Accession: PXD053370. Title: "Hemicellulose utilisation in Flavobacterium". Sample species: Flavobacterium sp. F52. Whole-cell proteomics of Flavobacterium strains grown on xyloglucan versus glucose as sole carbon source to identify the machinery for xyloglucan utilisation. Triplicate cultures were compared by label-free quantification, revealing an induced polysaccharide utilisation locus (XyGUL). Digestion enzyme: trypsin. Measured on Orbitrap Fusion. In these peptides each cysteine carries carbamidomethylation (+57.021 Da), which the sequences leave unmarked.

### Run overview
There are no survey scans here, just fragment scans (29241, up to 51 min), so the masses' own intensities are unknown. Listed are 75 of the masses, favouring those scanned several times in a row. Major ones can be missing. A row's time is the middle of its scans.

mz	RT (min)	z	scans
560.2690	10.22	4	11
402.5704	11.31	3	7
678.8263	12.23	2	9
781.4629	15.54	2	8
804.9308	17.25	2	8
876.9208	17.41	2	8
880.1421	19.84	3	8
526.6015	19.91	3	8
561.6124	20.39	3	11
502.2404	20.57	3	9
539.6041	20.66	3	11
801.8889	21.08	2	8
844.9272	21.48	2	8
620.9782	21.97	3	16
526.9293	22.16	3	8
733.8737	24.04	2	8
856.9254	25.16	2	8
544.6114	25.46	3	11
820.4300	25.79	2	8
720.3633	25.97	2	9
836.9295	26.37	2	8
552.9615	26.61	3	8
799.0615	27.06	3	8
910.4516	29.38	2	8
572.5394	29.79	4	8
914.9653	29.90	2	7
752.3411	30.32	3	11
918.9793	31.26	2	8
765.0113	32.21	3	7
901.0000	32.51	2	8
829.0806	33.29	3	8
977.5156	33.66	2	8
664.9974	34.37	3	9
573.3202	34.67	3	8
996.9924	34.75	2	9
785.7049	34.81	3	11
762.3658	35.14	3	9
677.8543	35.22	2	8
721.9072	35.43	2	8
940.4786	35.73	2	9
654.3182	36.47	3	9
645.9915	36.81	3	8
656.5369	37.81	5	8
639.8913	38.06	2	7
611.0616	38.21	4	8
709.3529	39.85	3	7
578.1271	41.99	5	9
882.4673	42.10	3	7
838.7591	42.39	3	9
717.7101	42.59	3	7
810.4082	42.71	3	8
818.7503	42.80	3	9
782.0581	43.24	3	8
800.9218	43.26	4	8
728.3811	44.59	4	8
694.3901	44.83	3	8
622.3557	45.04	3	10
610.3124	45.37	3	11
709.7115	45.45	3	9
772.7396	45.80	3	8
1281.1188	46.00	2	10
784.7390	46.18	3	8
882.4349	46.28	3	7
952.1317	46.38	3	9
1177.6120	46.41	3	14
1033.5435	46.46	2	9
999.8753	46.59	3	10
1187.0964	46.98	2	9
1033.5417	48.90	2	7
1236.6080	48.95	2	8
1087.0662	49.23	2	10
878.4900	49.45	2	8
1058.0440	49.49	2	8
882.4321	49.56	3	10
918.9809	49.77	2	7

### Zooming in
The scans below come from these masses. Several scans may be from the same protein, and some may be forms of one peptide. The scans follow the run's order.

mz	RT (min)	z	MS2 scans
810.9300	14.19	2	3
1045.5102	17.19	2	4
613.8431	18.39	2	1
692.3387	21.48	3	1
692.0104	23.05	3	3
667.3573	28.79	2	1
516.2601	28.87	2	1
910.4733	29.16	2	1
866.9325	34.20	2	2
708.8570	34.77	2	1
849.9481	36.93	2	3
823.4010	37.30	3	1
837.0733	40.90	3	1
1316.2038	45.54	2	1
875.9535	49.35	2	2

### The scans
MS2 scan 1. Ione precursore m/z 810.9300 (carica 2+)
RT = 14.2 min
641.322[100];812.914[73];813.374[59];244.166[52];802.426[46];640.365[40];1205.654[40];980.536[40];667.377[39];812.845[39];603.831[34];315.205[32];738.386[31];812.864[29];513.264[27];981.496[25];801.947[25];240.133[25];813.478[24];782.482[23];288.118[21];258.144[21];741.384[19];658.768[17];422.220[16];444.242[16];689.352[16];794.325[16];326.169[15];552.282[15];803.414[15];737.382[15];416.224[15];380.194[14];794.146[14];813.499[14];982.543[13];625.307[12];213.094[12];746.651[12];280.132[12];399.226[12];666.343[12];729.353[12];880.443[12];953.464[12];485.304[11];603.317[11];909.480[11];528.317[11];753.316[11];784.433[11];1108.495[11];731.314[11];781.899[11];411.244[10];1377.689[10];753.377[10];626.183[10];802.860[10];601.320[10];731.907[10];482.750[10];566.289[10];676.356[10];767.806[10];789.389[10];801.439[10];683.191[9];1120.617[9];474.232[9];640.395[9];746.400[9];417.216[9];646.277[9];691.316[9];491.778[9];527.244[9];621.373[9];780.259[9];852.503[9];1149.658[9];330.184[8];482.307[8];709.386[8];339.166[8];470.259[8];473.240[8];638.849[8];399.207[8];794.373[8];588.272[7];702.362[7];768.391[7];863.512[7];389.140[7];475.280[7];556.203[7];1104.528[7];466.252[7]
Ranked matches:
1. SAEKPQPAATPVEAPK: 99%
Assignments: 240.133 internal PAA, 244.166 y2, 288.118 b3, 315.205 y3, 326.169 internal PVE, 444.242 y4, 513.264 b5, 566.289 internal PQPAAT, 640.365 y6, 641.322 b6, 667.377 y13++, 689.352 b14++, 729.353 b15-NH3++, 731.907 y14++, 738.386 b7, 802.426 parent-NH3++, 880.443 b9, 980.536 y10, 981.496 b10, 1205.654 y12, 1377.689 b14

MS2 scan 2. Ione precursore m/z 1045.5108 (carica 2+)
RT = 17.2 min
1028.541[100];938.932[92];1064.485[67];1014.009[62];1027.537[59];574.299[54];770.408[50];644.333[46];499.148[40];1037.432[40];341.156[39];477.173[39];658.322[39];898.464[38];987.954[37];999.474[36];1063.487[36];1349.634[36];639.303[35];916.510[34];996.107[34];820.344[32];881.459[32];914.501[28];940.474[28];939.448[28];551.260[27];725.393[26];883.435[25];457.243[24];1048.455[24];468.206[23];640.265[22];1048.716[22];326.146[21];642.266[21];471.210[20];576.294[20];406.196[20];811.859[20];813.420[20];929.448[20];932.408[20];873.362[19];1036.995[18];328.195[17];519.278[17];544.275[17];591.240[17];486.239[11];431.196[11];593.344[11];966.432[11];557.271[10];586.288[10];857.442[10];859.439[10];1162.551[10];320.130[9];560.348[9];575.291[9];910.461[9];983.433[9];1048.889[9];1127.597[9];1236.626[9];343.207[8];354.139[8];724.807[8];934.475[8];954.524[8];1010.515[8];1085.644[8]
Ranked matches:
1. ITKDDAVNAVPSM[Oxidation]GTPTGGSR: 90%
Assignments: 557.271 y6-NH3, 574.299 y6, 644.333 b6, 658.322 y7-NH3, 725.393 b7-H2O, 857.442 b8, 910.461 b9-H2O, 929.448 y19-H2O++, 966.432 y10, 1010.515 b10-NH3, 1027.537 b10, 1036.995 parent-NH3++, 1063.487 y11, 1162.551 y12

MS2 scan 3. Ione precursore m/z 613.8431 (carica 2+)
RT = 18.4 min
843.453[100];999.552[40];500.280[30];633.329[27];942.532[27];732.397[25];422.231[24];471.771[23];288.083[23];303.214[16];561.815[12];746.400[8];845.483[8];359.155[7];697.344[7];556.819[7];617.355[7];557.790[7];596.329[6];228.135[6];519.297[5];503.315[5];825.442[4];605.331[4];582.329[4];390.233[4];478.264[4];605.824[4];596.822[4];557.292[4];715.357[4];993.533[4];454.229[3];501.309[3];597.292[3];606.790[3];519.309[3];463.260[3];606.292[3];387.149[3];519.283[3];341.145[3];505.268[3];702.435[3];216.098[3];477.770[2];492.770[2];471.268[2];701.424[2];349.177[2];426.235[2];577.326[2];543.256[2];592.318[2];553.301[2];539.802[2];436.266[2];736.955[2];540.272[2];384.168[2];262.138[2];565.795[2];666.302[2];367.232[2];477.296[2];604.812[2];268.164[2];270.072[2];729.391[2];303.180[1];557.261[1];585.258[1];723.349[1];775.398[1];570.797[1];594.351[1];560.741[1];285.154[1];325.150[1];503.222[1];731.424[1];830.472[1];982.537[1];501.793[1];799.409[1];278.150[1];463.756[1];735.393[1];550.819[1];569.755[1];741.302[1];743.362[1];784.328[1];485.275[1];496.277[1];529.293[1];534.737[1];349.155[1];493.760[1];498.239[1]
Ranked matches:
1. NLGPLVNTDKR: 99%
Assignments: 228.135 b2, 268.164 internal LGP, 285.154 b3, 303.214 y2, 367.232 internal GPLV, 463.260 y8-NH3++, 471.771 y8++, 478.264 b5-NH3, 500.280 y9++, 519.283 y4, 556.819 y10++, 577.326 b6-NH3, 594.351 b6, 605.331 parent-NH3++, 633.329 y5, 732.397 y6, 845.483 y7, 942.532 y8, 982.537 y9-NH3, 999.552 y9

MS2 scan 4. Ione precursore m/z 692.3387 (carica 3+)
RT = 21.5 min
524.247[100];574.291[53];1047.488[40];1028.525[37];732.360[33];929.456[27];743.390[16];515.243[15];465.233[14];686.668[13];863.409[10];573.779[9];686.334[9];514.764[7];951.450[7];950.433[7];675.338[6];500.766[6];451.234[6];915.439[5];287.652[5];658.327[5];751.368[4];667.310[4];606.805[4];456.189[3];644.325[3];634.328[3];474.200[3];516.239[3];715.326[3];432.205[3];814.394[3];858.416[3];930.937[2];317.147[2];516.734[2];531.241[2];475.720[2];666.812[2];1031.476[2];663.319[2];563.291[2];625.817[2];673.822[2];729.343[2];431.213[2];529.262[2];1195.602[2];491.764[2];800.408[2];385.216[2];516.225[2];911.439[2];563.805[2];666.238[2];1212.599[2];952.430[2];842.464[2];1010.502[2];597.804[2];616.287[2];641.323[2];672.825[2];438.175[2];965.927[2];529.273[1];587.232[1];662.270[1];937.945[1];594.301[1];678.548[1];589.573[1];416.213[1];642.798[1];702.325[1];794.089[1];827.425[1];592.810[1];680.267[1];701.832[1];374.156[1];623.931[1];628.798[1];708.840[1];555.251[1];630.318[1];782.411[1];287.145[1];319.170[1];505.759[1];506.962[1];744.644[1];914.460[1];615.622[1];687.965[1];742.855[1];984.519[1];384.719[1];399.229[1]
Ranked matches:
1. ITKDDAVN[Deamidated]AVPSMGTPTGGSR: 99%
Assignments: 287.145 b5++, 287.652 y6++, 319.170 y3, 432.205 y9++, 465.233 b9++, 474.200 internal PSMGT, 475.720 y10++, 505.759 b10-H2O++, 514.764 b10++, 515.243 y11-H2O++, 524.247 y11++, 563.291 b11++, 573.779 y12++, 574.291 y6, 597.804 b12-H2O++, 606.805 b12++, 644.325 b6, 663.319 b13-H2O++, 666.812 y14++, 675.338 y7, 686.334 parent-H2O+++, 686.668 parent-NH3+++, 715.326 y8-NH3, 732.360 y8, 742.855 b15-NH3++, 743.390 b7, 751.368 b15++, 858.416 b8, 863.409 y9, 911.439 b9-H2O, 929.456 b9, 930.937 y19++, 950.433 y10, 1010.502 b10-H2O, 1028.525 b10, 1047.488 y11, 1212.599 b12

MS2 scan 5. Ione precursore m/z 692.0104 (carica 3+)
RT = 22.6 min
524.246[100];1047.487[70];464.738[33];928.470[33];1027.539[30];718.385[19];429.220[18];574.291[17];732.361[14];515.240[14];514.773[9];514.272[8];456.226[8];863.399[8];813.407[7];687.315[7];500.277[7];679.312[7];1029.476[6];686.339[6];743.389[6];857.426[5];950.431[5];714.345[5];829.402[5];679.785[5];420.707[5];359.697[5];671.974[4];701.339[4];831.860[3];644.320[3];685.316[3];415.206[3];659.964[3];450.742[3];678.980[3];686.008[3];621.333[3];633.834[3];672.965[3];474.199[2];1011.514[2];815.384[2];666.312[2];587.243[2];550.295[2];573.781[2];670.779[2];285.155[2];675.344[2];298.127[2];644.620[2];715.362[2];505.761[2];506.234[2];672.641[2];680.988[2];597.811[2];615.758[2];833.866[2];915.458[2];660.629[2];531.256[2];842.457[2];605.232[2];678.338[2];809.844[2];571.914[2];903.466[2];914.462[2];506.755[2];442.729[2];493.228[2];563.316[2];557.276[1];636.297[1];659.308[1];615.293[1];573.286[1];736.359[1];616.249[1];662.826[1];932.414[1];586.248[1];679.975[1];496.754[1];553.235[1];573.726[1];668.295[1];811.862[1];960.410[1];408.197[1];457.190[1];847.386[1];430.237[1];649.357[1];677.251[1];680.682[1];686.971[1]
Against scan 4, this peptide measures about 0.98 Da lighter. Shared peaks include that scan's y6, y7, y8, y9, y10, y11, y11++ and y12++. Shifted by that mass, divided by the ion's charge: that scan's b8 to 857.426, b9 to 928.470, b9++ to 464.738, b10 to 1027.539, b10++ to 514.272.
Ranked matches:
1. ITKDDAVNAVPSMGTPTGGSR: 99%
Assignments: 285.155 internal AVN, 420.707 b8-NH3++, 429.220 b8++, 456.226 b9-NH3++, 464.738 b9++, 474.199 internal PSMGT, 505.761 b10-NH3++, 514.272 b10++, 514.773 b10++ isotope, 515.240 y11-H2O++, 524.246 y11++, 573.286 b5, 573.781 y12++, 574.291 y6, 644.320 b6, 662.826 b13-H2O++, 675.344 y7, 686.008 parent-H2O+++, 686.339 parent-NH3+++, 714.345 y8-H2O, 732.361 y8, 743.389 b7, 857.426 b8, 863.399 y9, 928.470 b9, 932.414 y10-H2O, 950.431 y10, 1027.539 b10, 1029.476 y11-H2O, 1047.487 y11

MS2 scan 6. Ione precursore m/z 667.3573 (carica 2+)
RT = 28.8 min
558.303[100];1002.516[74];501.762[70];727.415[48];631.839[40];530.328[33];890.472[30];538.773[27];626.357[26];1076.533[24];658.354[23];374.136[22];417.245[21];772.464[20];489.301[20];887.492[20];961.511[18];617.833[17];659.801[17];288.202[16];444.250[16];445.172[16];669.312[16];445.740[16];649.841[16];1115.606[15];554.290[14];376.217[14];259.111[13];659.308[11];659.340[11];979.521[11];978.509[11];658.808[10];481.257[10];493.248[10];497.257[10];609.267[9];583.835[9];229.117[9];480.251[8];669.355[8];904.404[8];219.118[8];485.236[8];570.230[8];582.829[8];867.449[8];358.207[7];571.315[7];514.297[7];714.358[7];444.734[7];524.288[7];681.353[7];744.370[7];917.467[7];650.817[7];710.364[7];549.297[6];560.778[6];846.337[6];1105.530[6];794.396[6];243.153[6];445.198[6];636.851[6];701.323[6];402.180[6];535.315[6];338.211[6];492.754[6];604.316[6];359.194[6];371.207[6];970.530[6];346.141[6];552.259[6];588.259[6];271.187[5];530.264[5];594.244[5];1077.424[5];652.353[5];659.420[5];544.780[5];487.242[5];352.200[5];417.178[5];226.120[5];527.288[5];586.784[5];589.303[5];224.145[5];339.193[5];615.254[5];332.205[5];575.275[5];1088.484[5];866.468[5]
Ranked matches:
1. AFLDDNKIEIR: 99%
Source protein: Lipoprotein (BB050_00230, A0AAC9CYJ3, Flavobacterium anhuiense)
Assignments: 288.202 y2, 417.245 y3, 444.250 y7++, 492.754 y8-H2O++, 493.248 y8-NH3++, 501.762 y8++, 530.328 y4, 549.297 y9-H2O++, 558.303 y9++, 631.839 y10++, 658.354 parent-H2O++, 772.464 y6, 887.492 y7, 917.467 b8, 1002.516 y8, 1115.606 y9

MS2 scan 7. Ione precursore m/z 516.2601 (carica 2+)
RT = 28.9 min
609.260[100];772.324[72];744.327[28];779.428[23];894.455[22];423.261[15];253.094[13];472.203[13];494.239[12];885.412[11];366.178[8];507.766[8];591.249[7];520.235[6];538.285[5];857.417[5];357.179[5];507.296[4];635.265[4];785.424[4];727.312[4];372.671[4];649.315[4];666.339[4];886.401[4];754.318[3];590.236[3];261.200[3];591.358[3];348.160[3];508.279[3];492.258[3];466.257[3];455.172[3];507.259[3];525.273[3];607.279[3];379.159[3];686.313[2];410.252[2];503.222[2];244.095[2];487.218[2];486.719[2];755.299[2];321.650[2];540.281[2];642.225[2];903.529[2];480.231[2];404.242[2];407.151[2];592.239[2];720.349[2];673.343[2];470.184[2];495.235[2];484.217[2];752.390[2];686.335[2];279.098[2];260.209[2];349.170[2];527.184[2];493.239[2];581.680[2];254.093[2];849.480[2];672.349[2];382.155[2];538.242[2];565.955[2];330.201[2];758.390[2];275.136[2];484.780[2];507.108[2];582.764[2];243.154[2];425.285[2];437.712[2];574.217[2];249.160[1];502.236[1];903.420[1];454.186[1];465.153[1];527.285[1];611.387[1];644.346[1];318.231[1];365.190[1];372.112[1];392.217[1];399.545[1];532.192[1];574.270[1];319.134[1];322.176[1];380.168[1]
Ranked matches:
1. [Acetyl]-NHISDYLK: 70%
Source protein: O-Antigen ligase (BB050_01574, A0AAC9GIY3, Flavobacterium anhuiense), if the peptide is right
Assignments: 279.098 internal DY, 423.261 y3, 494.239 b4, 507.259 parent-H2O++, 538.285 y4, 591.249 b5-H2O, 592.239 b5-NH3, 609.260 b5, 744.327 a6, 754.318 b6-H2O, 755.299 b6-NH3, 772.324 b6, 857.417 a7, 885.412 b7

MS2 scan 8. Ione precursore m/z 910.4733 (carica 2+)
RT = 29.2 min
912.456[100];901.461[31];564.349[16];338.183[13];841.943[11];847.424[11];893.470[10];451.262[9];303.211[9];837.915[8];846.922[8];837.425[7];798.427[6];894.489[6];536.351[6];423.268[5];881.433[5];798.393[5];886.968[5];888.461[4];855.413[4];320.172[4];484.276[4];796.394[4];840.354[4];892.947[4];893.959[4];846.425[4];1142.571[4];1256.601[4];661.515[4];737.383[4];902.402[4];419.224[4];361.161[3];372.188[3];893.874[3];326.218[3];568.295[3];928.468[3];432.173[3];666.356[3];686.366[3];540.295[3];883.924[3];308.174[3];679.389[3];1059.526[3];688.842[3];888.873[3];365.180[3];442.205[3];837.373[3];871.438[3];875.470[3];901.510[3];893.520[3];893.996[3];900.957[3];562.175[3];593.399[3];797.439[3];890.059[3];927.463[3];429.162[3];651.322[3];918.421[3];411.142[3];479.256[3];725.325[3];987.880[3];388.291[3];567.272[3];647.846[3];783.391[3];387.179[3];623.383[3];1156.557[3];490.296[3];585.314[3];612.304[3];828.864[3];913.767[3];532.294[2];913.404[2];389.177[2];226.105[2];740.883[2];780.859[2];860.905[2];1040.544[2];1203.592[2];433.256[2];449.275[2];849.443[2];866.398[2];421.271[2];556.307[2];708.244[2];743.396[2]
Ranked matches:
1. HSLLLNNTFNTFDRK: 99%
Assignments: 303.211 y2, 320.172 b3-H2O, 338.183 b3, 423.268 a4, 433.256 b4-H2O, 451.262 b4, 536.351 a5, 564.349 b5, 666.356 y5, 798.427 y13++, 837.425 b14++, 841.943 y14++, 875.470 b8-H2O, 893.470 b8, 901.461 parent-H2O++, 927.463 y7, 928.468 y7 isotope, 1040.544 b9, 1142.571 y9, 1256.601 y10

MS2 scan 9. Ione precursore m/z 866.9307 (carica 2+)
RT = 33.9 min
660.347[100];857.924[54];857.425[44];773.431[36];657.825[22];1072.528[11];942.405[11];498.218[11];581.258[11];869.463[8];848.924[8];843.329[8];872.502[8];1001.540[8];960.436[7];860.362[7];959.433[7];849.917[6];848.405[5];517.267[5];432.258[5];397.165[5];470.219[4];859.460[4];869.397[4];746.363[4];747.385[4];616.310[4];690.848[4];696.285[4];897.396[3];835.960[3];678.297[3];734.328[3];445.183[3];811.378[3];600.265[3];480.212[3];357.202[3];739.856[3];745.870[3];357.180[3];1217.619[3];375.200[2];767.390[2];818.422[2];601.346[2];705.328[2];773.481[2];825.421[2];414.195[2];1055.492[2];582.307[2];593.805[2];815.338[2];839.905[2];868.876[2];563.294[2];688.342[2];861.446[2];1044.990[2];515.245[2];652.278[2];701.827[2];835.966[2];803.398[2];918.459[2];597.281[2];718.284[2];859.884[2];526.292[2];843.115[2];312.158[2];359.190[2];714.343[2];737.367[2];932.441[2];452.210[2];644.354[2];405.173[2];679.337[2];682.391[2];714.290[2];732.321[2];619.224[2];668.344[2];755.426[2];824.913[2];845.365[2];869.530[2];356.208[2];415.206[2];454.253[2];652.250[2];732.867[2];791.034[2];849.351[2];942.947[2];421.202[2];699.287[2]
Ranked matches: not identified
Several fragments fit a peptide of similar m/z: QIDGTTDEVLPMGSLR (2+, m/z 866.43): 414.195 b4, 432.258 y4, 515.245 b5, 563.294 y5, 660.347 y6, 773.431 y7, 860.362 b8, 872.502 y8, 959.433 b9, 1001.540 y9, 1217.619 y11

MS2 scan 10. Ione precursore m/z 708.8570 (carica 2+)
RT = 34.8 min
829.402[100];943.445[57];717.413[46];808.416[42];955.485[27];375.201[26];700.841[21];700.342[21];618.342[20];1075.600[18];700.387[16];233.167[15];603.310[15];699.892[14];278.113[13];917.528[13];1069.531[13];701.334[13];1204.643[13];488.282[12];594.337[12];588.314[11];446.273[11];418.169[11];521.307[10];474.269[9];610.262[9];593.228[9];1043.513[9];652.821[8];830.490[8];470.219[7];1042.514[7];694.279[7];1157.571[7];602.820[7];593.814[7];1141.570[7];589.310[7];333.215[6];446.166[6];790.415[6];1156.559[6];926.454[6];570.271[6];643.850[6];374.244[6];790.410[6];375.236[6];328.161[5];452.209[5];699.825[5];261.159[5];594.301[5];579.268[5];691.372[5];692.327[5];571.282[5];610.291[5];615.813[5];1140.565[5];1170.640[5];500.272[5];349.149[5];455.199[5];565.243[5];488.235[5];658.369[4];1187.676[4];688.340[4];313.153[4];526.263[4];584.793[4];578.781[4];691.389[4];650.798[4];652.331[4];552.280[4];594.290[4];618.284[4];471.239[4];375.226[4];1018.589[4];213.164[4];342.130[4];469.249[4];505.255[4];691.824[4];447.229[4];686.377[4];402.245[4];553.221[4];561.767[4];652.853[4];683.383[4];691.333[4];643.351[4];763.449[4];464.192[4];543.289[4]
Ranked matches:
1. FLNVNPEDALER: 99%
Source protein: XTP/dITP diphosphohydrolase (SAMN02927916_1402, A0ABY0LHU6, Flavobacterium anhuiense)
Assignments: 233.167 a2, 261.159 b2, 328.161 internal NVN, 342.130 internal PED, 375.201 b3, 446.273 a4, 474.269 b4, 488.282 y4, 570.271 y10-NH3++, 571.282 b5-NH3, 578.781 y10++, 588.314 b5, 603.310 y5, 700.342 parent-NH3++, 700.841 parent-NH3++ isotope, 829.402 y7, 943.445 y8, 1042.514 y9, 1043.513 y9 isotope, 1156.559 y10, 1157.571 y10 isotope
Probably co-isolated: GGYANFTGEFLNK (2+, m/z 709.34): 278.113 b3, 349.149 b4, 521.307 y4, 610.262 b6, 808.416 y7, 955.485 y8, 1069.531 y9, 1140.565 y10

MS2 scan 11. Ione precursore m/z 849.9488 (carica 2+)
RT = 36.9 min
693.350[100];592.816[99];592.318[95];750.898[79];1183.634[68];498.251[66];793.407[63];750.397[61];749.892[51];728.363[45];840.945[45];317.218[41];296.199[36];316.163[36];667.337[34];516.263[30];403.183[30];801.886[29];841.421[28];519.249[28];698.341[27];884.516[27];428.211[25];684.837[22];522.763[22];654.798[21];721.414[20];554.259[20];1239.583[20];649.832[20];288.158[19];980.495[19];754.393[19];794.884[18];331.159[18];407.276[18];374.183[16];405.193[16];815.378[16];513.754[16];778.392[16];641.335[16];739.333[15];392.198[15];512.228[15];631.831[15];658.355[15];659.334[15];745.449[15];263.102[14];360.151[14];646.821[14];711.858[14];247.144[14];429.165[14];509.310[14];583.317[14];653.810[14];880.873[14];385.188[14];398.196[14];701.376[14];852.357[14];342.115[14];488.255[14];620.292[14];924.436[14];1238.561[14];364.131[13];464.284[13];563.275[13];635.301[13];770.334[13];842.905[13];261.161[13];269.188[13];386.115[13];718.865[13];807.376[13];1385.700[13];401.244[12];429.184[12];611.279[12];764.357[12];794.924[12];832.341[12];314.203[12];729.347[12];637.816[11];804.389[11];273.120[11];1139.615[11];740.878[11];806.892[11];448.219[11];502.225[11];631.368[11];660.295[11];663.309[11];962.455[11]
Ranked matches:
1. LSISDPSDKTFTFLK: 99%
Assignments: 296.199 b3-H2O, 314.203 b3, 331.159 internal SDK, 401.244 b4, 403.183 internal SISD, 428.211 internal PSDK, 498.251 b5-H2O, 513.754 b10-H2O++, 516.263 b5, 522.763 b10++, 583.317 y10-H2O++, 592.318 y10++, 592.816 y10++ isotope, 637.816 b12-H2O++, 646.821 b12++, 649.832 y11++, 684.837 y12-NH3++, 693.350 y12++, 740.878 y13-H2O++, 749.892 y13++, 750.397 y13++ isotope, 750.898 y13++ 2nd isotope, 793.407 y14++, 815.378 b8, 840.945 parent-H2O++, 884.516 y7, 1183.634 y10, 1385.700 y12

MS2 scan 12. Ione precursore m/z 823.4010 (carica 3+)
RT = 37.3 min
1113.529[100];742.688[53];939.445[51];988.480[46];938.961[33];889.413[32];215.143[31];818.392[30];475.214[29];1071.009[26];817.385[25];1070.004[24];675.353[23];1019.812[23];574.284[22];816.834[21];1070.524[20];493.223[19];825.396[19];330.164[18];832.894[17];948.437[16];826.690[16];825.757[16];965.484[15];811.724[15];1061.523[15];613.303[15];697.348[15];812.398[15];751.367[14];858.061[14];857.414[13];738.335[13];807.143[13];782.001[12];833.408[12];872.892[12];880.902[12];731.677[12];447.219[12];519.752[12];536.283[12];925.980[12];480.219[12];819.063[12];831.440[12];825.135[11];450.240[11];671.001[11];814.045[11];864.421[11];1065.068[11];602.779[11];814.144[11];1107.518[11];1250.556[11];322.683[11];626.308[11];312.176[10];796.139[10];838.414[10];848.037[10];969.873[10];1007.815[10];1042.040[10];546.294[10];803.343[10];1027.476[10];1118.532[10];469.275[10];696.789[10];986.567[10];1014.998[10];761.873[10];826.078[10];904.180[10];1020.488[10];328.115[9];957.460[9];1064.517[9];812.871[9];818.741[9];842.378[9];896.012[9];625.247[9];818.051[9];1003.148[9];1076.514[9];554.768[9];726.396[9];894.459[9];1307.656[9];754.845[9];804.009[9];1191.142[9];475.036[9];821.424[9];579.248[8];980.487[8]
Ranked matches:
1. EISYVVNYHLPDAYETYVHR: 99%
Assignments: 312.176 y2, 330.164 b3, 475.214 b4-H2O, 493.223 b4, 519.752 y8++, 574.284 b5-H2O, 675.353 y5, 742.688 y18+++, 751.367 b13++, 817.385 parent-H2O+++, 832.894 b14++, 880.902 y14-NH3++, 889.413 y14++, 938.961 y15++, 988.480 y16++, 1020.488 y8-H2O, 1070.004 y17++, 1113.529 y18++, 1250.556 y10

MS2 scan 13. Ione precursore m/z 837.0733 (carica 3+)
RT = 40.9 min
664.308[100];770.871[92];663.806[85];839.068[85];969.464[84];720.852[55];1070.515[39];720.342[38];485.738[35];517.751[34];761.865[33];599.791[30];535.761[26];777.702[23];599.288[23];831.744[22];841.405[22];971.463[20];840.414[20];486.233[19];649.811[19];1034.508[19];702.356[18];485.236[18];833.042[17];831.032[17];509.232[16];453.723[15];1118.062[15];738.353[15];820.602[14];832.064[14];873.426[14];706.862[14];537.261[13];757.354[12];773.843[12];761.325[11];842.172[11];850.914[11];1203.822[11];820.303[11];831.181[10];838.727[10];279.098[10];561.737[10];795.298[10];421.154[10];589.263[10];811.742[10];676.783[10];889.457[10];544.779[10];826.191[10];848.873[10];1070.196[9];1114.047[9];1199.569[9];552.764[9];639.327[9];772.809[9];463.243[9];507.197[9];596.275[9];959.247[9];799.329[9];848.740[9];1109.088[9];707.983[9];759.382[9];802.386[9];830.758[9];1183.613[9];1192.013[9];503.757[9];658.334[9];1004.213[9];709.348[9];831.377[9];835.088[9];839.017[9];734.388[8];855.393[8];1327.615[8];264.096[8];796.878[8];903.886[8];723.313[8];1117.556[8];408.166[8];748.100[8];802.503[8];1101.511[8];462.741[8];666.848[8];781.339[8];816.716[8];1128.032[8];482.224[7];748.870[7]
Ranked matches: not identified

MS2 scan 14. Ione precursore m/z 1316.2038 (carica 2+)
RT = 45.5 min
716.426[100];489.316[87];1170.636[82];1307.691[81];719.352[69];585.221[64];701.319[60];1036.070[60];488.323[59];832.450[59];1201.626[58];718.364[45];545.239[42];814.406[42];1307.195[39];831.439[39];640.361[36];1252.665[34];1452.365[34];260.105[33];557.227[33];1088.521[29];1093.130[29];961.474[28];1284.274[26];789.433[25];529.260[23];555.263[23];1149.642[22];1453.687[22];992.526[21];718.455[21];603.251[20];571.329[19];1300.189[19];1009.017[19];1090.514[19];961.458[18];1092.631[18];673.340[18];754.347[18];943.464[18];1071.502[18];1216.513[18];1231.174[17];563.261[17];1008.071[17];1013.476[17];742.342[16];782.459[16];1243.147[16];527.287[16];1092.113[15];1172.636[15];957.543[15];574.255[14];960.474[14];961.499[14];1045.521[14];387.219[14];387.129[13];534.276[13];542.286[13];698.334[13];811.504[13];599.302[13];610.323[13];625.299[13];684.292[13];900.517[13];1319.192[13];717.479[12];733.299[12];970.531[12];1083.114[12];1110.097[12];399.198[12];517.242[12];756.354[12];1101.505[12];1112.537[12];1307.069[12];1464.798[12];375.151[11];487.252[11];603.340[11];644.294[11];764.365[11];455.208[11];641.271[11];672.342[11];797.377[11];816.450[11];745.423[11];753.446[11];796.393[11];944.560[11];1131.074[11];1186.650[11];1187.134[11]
Ranked matches:
1. GNYNLGVLEQIIFPEIDIDKVNK: 99%
Source protein: Large ribosomal subunit protein uL5 (rplE, A0A1G5J8I3, Flavobacterium anhuiense)
Assignments: 487.252 internal IFPE, 488.323 y4, 545.239 b5-NH3, 603.340 y5, 701.319 b7-NH3, 716.426 y6, 718.364 b7, 814.406 b8-NH3, 831.439 b8, 943.464 b9-NH3, 957.543 y16++, 960.474 b9, 1071.502 b10-NH3, 1083.114 y19-H2O++, 1088.521 b10, 1092.113 y19++, 1170.636 y10, 1201.626 b11, 1243.147 b22++, 1307.195 parent-H2O++, 1307.691 parent-NH3++

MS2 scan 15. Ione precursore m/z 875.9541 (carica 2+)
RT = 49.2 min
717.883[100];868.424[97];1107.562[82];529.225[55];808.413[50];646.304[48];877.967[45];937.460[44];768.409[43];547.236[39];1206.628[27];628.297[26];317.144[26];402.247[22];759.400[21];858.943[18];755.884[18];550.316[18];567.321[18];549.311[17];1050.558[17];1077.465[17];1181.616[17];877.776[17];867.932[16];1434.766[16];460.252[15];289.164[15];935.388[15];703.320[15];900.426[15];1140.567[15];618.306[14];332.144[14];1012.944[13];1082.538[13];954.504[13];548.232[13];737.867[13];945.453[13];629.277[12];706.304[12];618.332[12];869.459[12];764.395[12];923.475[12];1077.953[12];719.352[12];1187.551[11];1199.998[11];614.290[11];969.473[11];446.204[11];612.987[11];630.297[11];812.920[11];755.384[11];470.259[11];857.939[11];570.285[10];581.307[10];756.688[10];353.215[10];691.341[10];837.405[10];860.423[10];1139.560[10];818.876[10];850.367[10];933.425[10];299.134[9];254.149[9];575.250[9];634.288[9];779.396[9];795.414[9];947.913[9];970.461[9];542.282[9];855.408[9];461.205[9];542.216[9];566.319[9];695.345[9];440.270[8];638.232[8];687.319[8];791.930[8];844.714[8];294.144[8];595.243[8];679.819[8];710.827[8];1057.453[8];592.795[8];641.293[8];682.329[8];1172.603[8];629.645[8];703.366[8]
Ranked matches:
1. NTTPGVVLTWDYVTGK: 99%
Assignments: 254.149 internal PGV, 299.134 b3-H2O, 317.144 b3, 353.215 internal PGVV, 549.311 y5-H2O, 567.321 y5, 570.285 b6, 682.329 y6, 717.883 y13++, 759.400 y14-H2O++, 768.409 y14++, 868.424 y7, 969.473 y8, 1082.538 y9, 1181.616 y10, 1434.766 y13
Probably co-isolated: TNTTEVGLEMQFLNR (2+, m/z 876.93): 402.247 y3, 547.236 b5, 646.304 b6, 703.320 b7, 808.413 y6, 937.460 y7, 945.453 b9, 1107.562 y9, 1206.628 y10

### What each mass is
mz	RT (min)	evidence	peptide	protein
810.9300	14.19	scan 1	SAEKPQPAATPVEAPK	-
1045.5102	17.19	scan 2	ITKDDAVNAVPSM[Oxidation]GTPTGGSR	-
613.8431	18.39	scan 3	NLGPLVNTDKR	-
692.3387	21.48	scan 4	ITKDDAVN[Deamidated]AVPSMGTPTGGSR	-
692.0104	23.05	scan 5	ITKDDAVNAVPSMGTPTGGSR	-
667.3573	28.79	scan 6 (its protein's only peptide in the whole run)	AFLDDNKIEIR	Lipoprotein (A0AAC9CYJ3) (rests on one peptide)
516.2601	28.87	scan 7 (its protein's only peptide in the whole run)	[Acetyl]-NHISDYLK (uncertain)	O-Antigen ligase (A0AAC9GIY3), if the peptide is right (rests on one peptide)
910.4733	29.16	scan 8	HSLLLNNTFNTFDRK	-
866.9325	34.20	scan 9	unassigned	-
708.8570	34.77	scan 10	FLNVNPEDALER	XTP/dITP diphosphohydrolase (A0ABY0LHU6)
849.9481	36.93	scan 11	LSISDPSDKTFTFLK	-
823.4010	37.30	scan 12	EISYVVNYHLPDAYETYVHR	-
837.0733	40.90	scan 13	unassigned	-
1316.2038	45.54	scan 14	GNYNLGVLEQIIFPEIDIDKVNK	rplE
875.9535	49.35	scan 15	NTTPGVVLTWDYVTGK	-